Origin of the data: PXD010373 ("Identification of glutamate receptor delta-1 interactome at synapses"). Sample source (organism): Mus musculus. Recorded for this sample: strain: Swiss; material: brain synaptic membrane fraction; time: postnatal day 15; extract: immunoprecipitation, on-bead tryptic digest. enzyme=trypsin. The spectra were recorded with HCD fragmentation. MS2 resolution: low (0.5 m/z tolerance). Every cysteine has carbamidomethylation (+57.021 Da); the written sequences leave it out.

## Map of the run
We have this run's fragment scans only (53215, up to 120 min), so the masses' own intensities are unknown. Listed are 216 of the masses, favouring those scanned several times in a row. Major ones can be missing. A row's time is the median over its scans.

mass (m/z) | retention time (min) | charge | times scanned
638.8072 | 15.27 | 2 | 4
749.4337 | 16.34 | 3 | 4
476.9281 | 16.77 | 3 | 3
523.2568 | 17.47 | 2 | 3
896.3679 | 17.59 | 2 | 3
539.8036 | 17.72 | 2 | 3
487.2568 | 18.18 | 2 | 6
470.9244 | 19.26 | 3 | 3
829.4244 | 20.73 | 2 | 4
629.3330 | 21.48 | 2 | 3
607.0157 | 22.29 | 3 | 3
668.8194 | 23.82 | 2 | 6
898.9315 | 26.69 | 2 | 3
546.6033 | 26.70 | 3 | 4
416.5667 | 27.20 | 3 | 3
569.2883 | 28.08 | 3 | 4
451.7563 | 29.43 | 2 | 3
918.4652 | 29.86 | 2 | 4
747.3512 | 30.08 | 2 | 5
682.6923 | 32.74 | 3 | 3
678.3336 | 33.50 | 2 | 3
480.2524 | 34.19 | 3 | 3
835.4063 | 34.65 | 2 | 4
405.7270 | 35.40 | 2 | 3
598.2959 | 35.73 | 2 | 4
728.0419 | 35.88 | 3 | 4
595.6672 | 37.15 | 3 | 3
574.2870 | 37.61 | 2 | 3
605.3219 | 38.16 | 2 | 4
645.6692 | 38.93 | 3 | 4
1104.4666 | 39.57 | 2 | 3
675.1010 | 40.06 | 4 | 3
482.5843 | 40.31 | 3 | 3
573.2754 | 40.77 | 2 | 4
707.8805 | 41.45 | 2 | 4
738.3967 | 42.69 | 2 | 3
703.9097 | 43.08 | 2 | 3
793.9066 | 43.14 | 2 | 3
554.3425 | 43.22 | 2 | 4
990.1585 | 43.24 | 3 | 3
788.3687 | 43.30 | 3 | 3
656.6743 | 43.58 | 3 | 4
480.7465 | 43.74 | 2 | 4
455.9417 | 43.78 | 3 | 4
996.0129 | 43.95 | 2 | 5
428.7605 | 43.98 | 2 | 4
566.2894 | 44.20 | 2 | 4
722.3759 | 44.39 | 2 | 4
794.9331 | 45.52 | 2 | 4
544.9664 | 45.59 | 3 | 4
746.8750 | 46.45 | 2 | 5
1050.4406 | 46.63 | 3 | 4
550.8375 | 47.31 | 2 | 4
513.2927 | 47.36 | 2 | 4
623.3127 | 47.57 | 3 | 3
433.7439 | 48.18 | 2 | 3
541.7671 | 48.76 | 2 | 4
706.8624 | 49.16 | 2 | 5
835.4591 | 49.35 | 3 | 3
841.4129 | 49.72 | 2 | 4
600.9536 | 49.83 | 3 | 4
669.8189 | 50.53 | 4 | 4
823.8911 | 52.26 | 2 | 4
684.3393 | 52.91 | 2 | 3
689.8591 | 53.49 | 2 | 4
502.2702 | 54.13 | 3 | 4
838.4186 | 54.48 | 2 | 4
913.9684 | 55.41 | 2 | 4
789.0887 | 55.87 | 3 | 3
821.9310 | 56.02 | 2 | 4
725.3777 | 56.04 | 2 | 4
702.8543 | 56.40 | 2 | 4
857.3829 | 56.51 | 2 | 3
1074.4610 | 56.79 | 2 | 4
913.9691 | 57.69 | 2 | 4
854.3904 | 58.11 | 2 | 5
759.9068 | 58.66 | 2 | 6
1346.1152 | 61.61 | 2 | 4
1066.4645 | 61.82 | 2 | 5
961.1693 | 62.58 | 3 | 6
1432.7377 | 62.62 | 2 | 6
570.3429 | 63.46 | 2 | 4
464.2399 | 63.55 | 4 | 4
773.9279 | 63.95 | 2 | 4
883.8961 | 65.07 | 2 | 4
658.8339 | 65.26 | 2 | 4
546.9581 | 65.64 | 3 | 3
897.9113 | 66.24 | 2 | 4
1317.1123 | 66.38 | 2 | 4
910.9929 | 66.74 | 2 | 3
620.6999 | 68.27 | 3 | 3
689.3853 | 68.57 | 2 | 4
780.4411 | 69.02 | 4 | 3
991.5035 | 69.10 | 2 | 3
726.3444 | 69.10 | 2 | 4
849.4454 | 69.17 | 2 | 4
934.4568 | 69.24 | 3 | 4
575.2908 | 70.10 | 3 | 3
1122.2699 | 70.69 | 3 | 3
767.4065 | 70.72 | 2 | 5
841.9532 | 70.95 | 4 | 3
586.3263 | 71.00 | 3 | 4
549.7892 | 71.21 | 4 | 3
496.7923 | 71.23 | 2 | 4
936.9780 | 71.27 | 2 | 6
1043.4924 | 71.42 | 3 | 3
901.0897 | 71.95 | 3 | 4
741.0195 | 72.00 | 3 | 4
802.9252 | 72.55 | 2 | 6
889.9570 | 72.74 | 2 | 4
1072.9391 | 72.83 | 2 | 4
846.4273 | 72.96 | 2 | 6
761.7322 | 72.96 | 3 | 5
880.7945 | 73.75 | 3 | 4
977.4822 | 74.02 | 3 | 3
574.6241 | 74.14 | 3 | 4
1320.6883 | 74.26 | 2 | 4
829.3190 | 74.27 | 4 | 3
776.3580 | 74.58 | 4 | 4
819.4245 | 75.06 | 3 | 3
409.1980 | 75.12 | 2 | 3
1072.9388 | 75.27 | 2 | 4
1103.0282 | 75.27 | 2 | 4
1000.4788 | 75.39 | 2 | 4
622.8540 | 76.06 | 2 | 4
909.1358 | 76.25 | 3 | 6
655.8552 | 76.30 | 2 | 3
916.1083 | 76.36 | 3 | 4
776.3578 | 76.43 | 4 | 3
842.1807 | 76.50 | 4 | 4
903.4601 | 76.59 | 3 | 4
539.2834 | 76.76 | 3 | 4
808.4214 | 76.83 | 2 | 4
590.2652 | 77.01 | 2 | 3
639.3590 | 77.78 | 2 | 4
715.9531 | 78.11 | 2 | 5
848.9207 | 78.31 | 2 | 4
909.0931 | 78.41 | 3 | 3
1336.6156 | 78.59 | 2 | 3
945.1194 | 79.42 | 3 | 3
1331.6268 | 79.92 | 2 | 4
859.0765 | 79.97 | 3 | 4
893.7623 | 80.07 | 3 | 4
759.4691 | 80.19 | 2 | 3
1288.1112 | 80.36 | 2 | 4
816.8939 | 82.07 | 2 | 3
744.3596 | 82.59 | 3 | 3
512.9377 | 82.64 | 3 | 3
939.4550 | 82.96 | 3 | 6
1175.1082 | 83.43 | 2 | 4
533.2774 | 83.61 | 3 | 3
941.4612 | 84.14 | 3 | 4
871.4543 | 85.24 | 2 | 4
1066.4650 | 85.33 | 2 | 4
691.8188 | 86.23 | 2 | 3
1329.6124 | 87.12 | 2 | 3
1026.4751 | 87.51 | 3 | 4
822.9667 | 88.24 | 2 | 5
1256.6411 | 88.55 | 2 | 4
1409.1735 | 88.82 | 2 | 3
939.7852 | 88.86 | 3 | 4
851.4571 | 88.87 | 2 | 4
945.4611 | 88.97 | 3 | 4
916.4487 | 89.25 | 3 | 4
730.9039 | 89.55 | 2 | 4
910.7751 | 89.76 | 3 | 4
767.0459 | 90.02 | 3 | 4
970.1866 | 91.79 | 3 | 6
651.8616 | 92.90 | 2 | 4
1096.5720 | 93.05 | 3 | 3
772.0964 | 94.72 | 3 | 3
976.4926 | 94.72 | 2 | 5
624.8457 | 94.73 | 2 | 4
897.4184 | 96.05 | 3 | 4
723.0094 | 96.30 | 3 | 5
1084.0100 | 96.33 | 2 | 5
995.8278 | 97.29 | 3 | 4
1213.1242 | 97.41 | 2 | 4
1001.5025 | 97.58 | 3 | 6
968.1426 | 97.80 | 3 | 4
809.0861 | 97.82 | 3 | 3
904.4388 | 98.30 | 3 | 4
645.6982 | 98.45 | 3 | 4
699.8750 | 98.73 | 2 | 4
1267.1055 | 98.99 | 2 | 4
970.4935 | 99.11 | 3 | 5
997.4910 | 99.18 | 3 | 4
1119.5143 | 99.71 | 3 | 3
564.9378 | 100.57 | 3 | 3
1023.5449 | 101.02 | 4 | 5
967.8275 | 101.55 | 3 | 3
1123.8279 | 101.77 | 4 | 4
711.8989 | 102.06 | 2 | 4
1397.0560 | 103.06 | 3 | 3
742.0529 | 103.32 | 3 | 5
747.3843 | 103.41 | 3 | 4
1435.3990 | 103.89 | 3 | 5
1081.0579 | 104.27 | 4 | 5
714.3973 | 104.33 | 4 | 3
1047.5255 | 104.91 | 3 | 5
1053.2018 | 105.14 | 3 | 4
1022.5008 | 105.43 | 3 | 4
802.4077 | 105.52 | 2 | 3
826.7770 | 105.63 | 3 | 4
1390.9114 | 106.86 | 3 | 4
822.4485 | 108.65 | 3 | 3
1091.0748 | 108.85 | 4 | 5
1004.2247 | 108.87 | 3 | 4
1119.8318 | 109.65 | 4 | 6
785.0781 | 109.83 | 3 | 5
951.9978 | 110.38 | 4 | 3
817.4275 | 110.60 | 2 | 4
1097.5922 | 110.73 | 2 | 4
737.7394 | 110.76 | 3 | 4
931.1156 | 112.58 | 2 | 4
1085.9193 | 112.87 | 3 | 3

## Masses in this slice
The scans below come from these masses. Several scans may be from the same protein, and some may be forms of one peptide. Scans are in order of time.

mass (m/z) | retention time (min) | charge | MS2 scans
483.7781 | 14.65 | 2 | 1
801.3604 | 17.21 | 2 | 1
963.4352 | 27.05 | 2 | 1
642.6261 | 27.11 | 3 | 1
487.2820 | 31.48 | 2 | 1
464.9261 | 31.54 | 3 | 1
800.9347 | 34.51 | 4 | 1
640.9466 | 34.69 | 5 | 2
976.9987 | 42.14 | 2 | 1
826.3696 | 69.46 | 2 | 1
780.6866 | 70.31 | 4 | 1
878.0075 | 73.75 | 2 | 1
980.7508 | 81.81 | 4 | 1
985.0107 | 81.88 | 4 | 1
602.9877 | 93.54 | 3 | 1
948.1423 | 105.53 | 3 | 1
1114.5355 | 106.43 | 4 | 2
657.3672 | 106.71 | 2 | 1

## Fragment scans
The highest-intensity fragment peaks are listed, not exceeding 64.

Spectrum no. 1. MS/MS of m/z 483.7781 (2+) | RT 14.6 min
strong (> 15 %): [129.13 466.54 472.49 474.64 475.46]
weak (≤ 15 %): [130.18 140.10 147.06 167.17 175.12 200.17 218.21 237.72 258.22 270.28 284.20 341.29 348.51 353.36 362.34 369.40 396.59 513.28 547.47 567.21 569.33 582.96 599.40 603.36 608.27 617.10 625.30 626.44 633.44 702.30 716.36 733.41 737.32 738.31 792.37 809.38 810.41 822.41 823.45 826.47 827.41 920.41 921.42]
Putative IDs:
#1 KDRTPPPR (0.75)
Peak assignments:
175.12,y1
284.20,y5++
362.34,y6++
369.40,y3
466.54,y4
474.64,prec-H2O++
792.37,b7

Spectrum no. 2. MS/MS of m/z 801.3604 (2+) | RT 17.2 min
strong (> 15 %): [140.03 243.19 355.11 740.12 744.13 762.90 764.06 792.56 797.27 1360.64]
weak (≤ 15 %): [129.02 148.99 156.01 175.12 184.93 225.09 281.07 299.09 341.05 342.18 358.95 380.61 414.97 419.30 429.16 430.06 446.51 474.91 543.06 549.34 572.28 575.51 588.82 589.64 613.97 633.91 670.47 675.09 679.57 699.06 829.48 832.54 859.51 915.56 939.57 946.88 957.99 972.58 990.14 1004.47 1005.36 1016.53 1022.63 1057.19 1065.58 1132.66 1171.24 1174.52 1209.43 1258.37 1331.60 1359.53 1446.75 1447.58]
Putative IDs:
#1 SSSPRGEASSLNGESH (0.99)
Peak assignments:
156.01,y1
175.12,b2
225.09,y2-H2O
243.19,y2
341.05,b4-H2O
355.11,y3-NH3
358.95,b4
429.16,y4
430.06,y4 isotope
543.06,y5
572.28,b6
792.56,prec-H2O++
859.51,b9
1331.60,a14
1359.53,b14
1446.75,b15
1447.58,b15 isotope

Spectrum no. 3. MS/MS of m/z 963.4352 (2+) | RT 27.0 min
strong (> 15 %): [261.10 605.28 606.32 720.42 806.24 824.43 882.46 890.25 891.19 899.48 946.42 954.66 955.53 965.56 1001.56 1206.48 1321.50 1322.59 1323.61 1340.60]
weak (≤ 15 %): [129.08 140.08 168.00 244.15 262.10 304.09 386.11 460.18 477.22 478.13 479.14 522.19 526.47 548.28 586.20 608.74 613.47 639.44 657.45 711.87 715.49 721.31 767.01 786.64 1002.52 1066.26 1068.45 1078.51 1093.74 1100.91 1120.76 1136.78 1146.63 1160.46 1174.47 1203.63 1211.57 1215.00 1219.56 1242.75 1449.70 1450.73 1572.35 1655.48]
Putative IDs:
#1 GKERDEAWSFDGASENK (0.99)
Peak assignments:
129.08,y1-H2O
168.00,b2-H2O
244.15,y2-NH3
261.10,y2
460.18,y4-NH3
477.22,y4
548.28,y5
586.20,b5
605.28,y6
606.32,y6 isotope
715.49,b6
720.42,y7
721.31,y7 isotope
786.64,b7
806.24,y14++
954.66,prec-H2O++
1206.48,b10
1211.57,y11
1321.50,b11
1322.59,b11 isotope
1340.60,y12
1449.70,b13
1450.73,b13 isotope

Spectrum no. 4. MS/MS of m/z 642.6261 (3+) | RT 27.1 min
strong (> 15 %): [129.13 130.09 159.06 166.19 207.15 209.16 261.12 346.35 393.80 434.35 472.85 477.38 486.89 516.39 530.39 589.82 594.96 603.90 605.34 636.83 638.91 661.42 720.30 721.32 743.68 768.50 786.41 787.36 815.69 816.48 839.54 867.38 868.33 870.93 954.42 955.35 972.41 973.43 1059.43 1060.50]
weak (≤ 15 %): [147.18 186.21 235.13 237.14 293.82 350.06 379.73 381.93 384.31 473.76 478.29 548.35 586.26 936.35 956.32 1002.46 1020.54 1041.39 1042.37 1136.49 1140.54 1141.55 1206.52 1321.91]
Same neutral mass as scan 3, at another charge and at about the same time. Recurring here: that scan's b5, b7, b10, y2, y5, y6 and y7.
Putative IDs:
#1 GKERDEAWSFDGASENK (0.99)
Peak assignments:
129.13,y1-H2O
130.09,y1-NH3
147.18,y1
159.06,imm(W)
186.21,b2
261.12,y2
293.82,b5++
393.80,b7++
434.35,y8++
477.38,y4 or y9++
486.89,b8++
530.39,b9++
548.35,y5
586.26,b5
594.96,b10-H2O++
603.90,b10++
605.34,y6
636.83,prec-H2O+++
661.42,b11++
720.30,y7
721.32,y7 isotope
786.41,b7
787.36,b7 isotope
867.38,y8
868.33,y8 isotope
870.93,y15++
954.42,y9
955.35,y9 isotope
972.41,b8
973.43,b8 isotope
1059.43,b9
1060.50,b9 isotope
1140.54,y10
1141.55,y10 isotope
1206.52,b10

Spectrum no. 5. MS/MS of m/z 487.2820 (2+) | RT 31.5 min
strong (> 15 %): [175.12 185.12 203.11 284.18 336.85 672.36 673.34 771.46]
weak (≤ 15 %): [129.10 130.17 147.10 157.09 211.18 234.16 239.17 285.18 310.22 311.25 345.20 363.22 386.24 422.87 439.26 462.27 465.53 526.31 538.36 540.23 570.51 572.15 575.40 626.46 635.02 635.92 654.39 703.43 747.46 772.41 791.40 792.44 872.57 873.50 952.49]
Putative IDs:
#1 TTVPIVESK (0.99)
Peak assignments:
129.10,y1-H2O
147.10,y1
175.12,a2
185.12,b2-H2O
203.11,b2
234.16,y2
284.18,b3-H2O
336.85,y6++
345.20,y3-H2O
363.22,y3
386.24,y7++
462.27,y4
575.40,y5
654.39,y6-H2O
672.36,y6
673.34,y6 isotope
771.46,y7
772.41,y7 isotope
872.57,y8
873.50,y8 isotope

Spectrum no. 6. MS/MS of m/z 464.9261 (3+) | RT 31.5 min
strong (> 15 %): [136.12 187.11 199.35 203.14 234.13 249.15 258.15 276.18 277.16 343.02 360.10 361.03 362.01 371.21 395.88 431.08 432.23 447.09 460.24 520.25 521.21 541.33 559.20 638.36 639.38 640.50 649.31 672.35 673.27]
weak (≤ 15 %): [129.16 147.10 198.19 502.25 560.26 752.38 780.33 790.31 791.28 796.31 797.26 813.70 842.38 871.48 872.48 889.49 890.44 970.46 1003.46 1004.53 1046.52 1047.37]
Putative IDs:
#1 LYINHNPPPLSK (0.99)
Peak assignments:
129.16,y1-H2O
136.12,imm(Y)
147.10,y1
234.13,y2
249.15,a2
502.25,y9++
541.33,y5
559.20,y10++
638.36,y6
639.38,y6 isotope
640.50,y11++
752.38,y7
871.48,y8-H2O
872.48,y8-NH3
889.49,y8
1003.46,y9
1004.53,y9 isotope
1046.52,b9

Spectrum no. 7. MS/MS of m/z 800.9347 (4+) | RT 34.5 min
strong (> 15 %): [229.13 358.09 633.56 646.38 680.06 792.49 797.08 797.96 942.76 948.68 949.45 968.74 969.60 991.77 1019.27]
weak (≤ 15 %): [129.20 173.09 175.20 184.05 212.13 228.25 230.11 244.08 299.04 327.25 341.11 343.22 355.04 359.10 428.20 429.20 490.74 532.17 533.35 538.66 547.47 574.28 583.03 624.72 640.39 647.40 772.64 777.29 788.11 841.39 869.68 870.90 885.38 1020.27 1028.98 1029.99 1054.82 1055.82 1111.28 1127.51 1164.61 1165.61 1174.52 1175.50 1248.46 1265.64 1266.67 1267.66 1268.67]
Putative IDs:
#1 NNEPALRGQLATPTGSPHVTTVHRPLPPSR (0.99)
Peak assignments:
175.20,y1
212.13,b2-NH3
229.13,b2
244.08,y2-H2O
358.09,b3
490.74,b9++
547.47,b10++
583.03,b11++
633.56,b12++
646.38,y18+++
680.06,y19+++
777.29,b7-H2O
869.68,y16++
948.68,y27+++
968.74,y18++
991.77,y28+++
1019.27,y19++
1054.82,y20++
1111.28,y21++
1164.61,b11
1265.64,b12
1266.67,b12 isotope

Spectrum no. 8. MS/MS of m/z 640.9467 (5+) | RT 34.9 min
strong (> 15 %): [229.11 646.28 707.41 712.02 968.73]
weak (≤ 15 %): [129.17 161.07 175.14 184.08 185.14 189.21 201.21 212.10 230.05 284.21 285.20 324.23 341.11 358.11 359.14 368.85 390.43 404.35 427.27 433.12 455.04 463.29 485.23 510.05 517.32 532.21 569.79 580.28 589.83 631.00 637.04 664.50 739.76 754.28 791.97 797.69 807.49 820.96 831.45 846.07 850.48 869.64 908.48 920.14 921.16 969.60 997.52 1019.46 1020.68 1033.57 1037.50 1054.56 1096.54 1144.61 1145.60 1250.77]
Same neutral mass as scan 7, at another charge and at about the same time. Recurring here: scan 7's b2, b3, y1, y16++, y18++ and y18+++.
Putative IDs:
#1 NNEPALRGQLATPTGSPHVTTVHRPLPPSR (0.99)
Peak assignments:
175.14,y1
201.21,a2
212.10,b2-NH3
229.11,b2
285.20,y5++
358.11,b3
455.04,b4
631.00,y11++
646.28,y18+++
797.69,y14++
869.64,y16++
920.14,y17++
968.73,y18++

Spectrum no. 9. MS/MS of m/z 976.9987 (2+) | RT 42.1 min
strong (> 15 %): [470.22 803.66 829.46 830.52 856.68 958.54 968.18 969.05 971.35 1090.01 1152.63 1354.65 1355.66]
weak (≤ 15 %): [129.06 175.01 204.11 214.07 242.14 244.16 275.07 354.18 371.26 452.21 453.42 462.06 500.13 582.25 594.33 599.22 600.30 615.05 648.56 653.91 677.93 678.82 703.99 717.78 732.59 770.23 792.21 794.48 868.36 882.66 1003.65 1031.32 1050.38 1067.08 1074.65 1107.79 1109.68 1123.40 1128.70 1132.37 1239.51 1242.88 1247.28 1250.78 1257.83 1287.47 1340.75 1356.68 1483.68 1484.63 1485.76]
Putative IDs:
#1 QLEVEPEGLEPEAEKQK (0.99)
Peak assignments:
129.06,y1-H2O
214.07,a2
242.14,b2
275.07,y2
354.18,b3-NH3
371.26,b3
452.21,b4-H2O
470.22,b4
582.25,b5-NH3
599.22,b5
677.93,y12++
829.46,y7
830.52,y7 isotope
856.68,y15++
958.54,y8
968.18,prec-H2O++
1128.70,y10
1239.51,y11-H2O
1354.65,y12
1355.66,y12 isotope
1483.68,y13
1484.63,y13 isotope

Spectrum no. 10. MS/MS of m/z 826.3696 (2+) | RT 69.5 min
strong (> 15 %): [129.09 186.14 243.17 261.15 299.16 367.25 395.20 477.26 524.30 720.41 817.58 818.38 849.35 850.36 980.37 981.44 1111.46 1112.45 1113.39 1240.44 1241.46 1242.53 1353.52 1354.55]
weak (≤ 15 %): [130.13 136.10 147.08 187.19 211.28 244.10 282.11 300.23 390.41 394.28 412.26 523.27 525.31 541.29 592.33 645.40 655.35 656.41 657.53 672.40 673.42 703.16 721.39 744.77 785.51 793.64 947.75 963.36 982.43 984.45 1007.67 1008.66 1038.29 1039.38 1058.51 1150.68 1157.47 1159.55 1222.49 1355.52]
Putative IDs:
#1 QGLLEMMEQDSENK (0.99)
Peak assignments:
129.09,y1-H2O
147.08,y1
186.14,b2
243.17,y2-H2O
261.15,y2
282.11,b3-NH3
299.16,b3
394.28,b4-H2O
395.20,b4-NH3
412.26,b4
477.26,y4
523.27,b5-H2O
524.30,b5-NH3
525.31,b5-NH3 isotope
541.29,b5
592.33,y5
655.35,b6-NH3
656.41,b6-NH3 isotope
672.40,b6
720.41,y6
721.39,y6 isotope
785.51,b7-H2O
817.58,prec-H2O++
849.35,y7
850.36,y7 isotope
963.36,y8-NH3
980.37,y8
981.44,y8 isotope
1111.46,y9
1112.45,y9 isotope
1157.47,b10-H2O
1222.49,y10-H2O
1240.44,y10
1241.46,y10 isotope
1353.52,y11
1354.55,y11 isotope

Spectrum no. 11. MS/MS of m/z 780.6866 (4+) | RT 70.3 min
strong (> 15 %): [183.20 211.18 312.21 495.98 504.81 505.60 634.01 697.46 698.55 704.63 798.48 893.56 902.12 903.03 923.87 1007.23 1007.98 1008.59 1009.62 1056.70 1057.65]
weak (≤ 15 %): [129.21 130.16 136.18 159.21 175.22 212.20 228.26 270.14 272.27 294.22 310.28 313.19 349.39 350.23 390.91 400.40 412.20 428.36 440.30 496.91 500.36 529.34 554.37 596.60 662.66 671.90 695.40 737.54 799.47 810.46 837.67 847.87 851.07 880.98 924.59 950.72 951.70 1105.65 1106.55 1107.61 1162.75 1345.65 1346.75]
Putative IDs:
#1 LLGATELPIVTPALRAIGNIVTGTDEQTQK (0.90)
Peak assignments:
130.16,y1-NH3
695.40,b14++
1007.98,b20++
1056.70,y20++ or b21++

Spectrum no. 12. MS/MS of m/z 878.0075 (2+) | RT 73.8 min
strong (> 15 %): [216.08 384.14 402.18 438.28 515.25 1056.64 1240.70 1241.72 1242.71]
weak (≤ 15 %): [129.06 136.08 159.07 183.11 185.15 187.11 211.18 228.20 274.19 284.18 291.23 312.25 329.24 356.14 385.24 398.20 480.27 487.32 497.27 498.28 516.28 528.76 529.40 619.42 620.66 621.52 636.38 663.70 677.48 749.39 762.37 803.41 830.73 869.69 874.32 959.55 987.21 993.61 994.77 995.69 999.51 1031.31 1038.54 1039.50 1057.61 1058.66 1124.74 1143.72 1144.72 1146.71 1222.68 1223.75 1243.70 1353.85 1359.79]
Putative IDs:
#1 SVSQLPSPPLLPTPPPK (0.99)
Peak assignments:
129.06,y1-H2O
159.07,a2
187.11,b2
274.19,b3
384.14,b4-H2O
402.18,b4
438.28,y4
480.27,y9++
487.32,a5
497.27,b5-H2O
515.25,b5
516.28,b5 isotope
528.76,y10++
619.42,y6-NH3
636.38,y6
677.48,y13++
749.39,y7
959.55,y9
1038.54,y10-H2O
1056.64,y10
1057.61,y10 isotope
1143.72,y11
1144.72,y11 isotope
1222.68,y12-H2O
1223.75,y12-NH3
1240.70,y12
1241.72,y12 isotope
1353.85,y13

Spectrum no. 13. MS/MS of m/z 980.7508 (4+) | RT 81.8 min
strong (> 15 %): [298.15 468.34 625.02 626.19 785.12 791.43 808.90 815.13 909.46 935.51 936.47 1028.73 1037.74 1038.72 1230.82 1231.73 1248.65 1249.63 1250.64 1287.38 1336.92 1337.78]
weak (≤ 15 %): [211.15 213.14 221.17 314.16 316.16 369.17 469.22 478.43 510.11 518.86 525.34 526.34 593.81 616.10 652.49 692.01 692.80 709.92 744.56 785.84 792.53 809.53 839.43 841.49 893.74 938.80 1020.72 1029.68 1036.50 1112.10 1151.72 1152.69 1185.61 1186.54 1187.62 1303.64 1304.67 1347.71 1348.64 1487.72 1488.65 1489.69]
Putative IDs:
#1 IPQEPRPSPEGDPSPPPPPTPMSALVPDTPPDTPPALK (0.90)
Peak assignments:
211.15,b2
314.16,y3-NH3 or y6++
468.34,y9++ or b4
518.86,y10++
525.34,y5
526.34,y5 isotope
625.02,y12++
652.49,b12++
744.56,b14++
841.49,b16++
935.51,y9
936.47,y9 isotope
938.80,b18++
1028.73,b20-H2O++
1036.50,y10
1037.74,b20++
1151.72,b22++ or y11
1186.54,b23-NH3++ or b23-H2O++
1230.82,b24++
1248.65,y12
1249.63,y12 isotope
1287.38,b25++
1303.64,b12
1336.92,b26++
1347.71,y13
1348.64,y13 isotope
1487.72,b14
1488.65,b14 isotope

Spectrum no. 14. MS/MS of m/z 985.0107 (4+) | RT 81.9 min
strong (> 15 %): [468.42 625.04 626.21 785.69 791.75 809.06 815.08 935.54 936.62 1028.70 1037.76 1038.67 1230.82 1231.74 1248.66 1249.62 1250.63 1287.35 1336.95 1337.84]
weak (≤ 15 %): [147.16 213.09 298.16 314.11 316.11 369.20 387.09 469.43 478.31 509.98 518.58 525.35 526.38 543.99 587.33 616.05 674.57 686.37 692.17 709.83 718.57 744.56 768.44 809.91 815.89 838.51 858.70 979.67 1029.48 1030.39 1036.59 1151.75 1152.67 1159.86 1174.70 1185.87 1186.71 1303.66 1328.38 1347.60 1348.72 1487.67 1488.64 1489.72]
Putative IDs:
#1 IPQEPRPSPEGDPSPPPPPTPM[+15.9949]SALVPDTPPDTPPALK at M+1 (0.85)
Peak assignments:
147.16,y1
314.11,y6++ or y3-NH3
468.42,b4 or y9++
525.35,y5
526.38,y5 isotope
625.04,y12++
674.57,y13++
744.56,b14++
838.51,y8
935.54,y9
936.62,y9 isotope
1028.70,b20-H2O++
1036.59,y10
1037.76,b20++
1151.75,y11
1159.86,b22++
1248.66,y12
1249.62,y12 isotope
1303.66,b12
1347.60,y13
1348.72,y13 isotope
1487.67,b14
1488.64,b14 isotope

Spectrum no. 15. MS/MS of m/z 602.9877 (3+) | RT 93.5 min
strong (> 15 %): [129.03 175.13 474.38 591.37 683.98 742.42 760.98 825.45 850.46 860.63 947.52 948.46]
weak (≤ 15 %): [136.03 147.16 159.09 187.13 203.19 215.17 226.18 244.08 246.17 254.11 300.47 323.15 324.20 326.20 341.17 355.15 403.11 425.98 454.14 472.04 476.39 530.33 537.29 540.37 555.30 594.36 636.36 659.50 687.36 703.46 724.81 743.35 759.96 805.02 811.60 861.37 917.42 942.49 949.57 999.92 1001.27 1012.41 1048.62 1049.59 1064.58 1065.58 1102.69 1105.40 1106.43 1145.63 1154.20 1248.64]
Putative IDs:
#1 SSMPGVSLTPPVFVFNK (0.98)
Peak assignments:
147.16,y1
175.13,b2
244.08,y2-NH3
403.11,b4
425.98,y7++
474.38,y8++
636.36,y5-H2O
850.46,y7
860.63,y16++ or b9
947.52,y8
948.46,y8 isotope
1048.62,y9
1248.64,y11

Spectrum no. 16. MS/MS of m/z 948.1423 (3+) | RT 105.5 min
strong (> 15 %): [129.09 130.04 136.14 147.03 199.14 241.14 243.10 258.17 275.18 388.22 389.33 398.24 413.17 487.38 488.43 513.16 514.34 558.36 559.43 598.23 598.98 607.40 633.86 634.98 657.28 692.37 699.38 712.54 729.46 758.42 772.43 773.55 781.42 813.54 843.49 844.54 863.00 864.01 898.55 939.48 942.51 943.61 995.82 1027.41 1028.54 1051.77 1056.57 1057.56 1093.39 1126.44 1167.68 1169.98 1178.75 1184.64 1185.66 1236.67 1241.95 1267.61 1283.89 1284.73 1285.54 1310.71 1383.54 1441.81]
Putative IDs:
#1 LEQDLSTIQSIQRPDAEGASEQGLEK (0.85)
Peak assignments:
129.09,y1-H2O
130.04,y1-NH3
147.03,y1
243.10,b2
258.17,y2-H2O
863.00,b15++
898.55,b16++
942.51,prec-H2O+++
1027.41,b19++
1236.67,y23++
1283.89,b24++

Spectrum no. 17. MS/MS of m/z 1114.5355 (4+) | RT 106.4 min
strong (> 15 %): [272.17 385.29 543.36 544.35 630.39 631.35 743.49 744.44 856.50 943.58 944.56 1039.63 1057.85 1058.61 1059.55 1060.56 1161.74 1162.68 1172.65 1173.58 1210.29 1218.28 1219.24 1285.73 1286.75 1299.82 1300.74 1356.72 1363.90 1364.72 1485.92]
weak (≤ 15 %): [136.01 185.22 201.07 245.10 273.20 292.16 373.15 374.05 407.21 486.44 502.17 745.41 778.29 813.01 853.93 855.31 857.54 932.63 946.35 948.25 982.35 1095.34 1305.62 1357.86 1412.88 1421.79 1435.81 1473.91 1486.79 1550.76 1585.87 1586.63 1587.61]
Putative IDs:
#1 DSEENKENLMLSSELKDDMLLYQDEEALNDSIISGTLPR (0.99)
Peak assignments:
136.01,imm(Y)
272.17,y2
385.29,y3
486.44,y4
543.36,y5
544.35,y5 isotope
630.39,y6
631.35,y6 isotope
743.49,y7
744.44,y7 isotope
856.50,y8
857.54,y8 isotope
943.58,y9
944.56,y9 isotope
946.35,b8
1039.63,b18++
1058.61,y10
1095.34,b28+++
1161.74,b20++
1172.65,y11
1173.58,y11 isotope
1218.28,b21++
1285.73,y12
1286.75,y12 isotope
1299.82,b22++
1356.72,y13
1357.86,y13 isotope
1363.90,b23++
1485.92,b25++ or y14
1585.87,b27++

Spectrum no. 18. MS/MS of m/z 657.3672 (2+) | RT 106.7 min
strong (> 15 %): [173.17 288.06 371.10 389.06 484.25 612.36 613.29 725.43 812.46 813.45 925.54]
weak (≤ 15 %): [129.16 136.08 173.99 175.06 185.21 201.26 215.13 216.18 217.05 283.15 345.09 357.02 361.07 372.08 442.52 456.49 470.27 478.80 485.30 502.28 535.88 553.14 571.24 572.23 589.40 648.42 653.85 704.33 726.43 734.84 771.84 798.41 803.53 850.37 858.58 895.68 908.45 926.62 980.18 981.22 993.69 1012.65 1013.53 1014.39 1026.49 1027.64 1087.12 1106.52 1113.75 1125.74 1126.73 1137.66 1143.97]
Putative IDs:
#1 [+42.0106]-MNTLSLPLNIR (0.99)
Peak assignments:
173.99,b1
175.06,y1
288.06,b2
361.07,a3
371.10,b3-H2O
389.06,b3
484.25,b4-H2O
502.28,b4
571.24,b5-H2O
612.36,y5
613.29,y5 isotope
648.42,prec-H2O++
725.43,y6
726.43,y6 isotope
812.46,y7
813.45,y7 isotope
908.45,y8-NH3
925.54,y8
926.62,y8 isotope
1026.49,b9
1027.64,b9 isotope

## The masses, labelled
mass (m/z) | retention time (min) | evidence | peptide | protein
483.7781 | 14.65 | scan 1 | KDRTPPPR (uncertain) | Rps26, if the peptide is right
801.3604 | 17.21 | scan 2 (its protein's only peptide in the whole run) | SSSPRGEASSLNGESH | Yaf2 (rests on one peptide)
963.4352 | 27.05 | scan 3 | GKERDEAWSFDGASENK | Phactr3
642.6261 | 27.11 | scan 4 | GKERDEAWSFDGASENK | Phactr3
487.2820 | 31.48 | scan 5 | TTVPIVESK | Thoc2
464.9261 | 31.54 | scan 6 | LYINHNPPPLSK | Thoc2
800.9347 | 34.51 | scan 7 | NNEPALRGQLATPTGSPHVTTVHRPLPPSR | Phactr3
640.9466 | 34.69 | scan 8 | NNEPALRGQLATPTGSPHVTTVHRPLPPSR | Phactr3
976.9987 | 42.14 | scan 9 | QLEVEPEGLEPEAEKQK | Lonp1
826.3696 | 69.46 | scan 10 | QGLLEMMEQDSENK | Phactr3
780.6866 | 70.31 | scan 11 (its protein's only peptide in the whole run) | LLGATELPIVTPALRAIGNIVTGTDEQTQK | Kpna2 (rests on one peptide)
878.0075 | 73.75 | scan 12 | SVSQLPSPPLLPTPPPK | Phactr3
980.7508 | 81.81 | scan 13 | IPQEPRPSPEGDPSPPPPPTPMSALVPDTPPDTPPALK | Map7d1
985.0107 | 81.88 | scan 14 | IPQEPRPSPEGDPSPPPPPTPM[+15.9949]SALVPDTPPDTPPALK at M+1 | Map7d1
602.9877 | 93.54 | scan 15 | SSMPGVSLTPPVFVFNK | Tmcc3
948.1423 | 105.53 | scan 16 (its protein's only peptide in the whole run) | LEQDLSTIQSIQRPDAEGASEQGLEK | Cux1 (rests on one peptide)
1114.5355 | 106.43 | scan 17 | DSEENKENLMLSSELKDDMLLYQDEEALNDSIISGTLPR | Phactr3
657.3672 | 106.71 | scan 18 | [+42.0106]-MNTLSLPLNIR | Tmcc3

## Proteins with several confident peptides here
- Scans 3, 4, 7, 8, 10, 12 and 17: 5 peptides of Phosphatase and actin regulator 3 (Phactr3, Q8BYK5). These scans cover residues 110-123, 223-239, 262-291, 335-351 and 357-395 of its 558 residues.
- Scans 5 and 6: 2 peptides of THO complex subunit 2 (Thoc2, B1AZI6). These scans cover residues 1344-1352 and 1438-1449 of its 1594 residues.
- Scans 15 and 18: 2 peptides of Transmembrane and coiled-coil domain protein 3 (Tmcc3, Q8R310). These scans cover residues 32-42 and 186-202 of its 477 residues.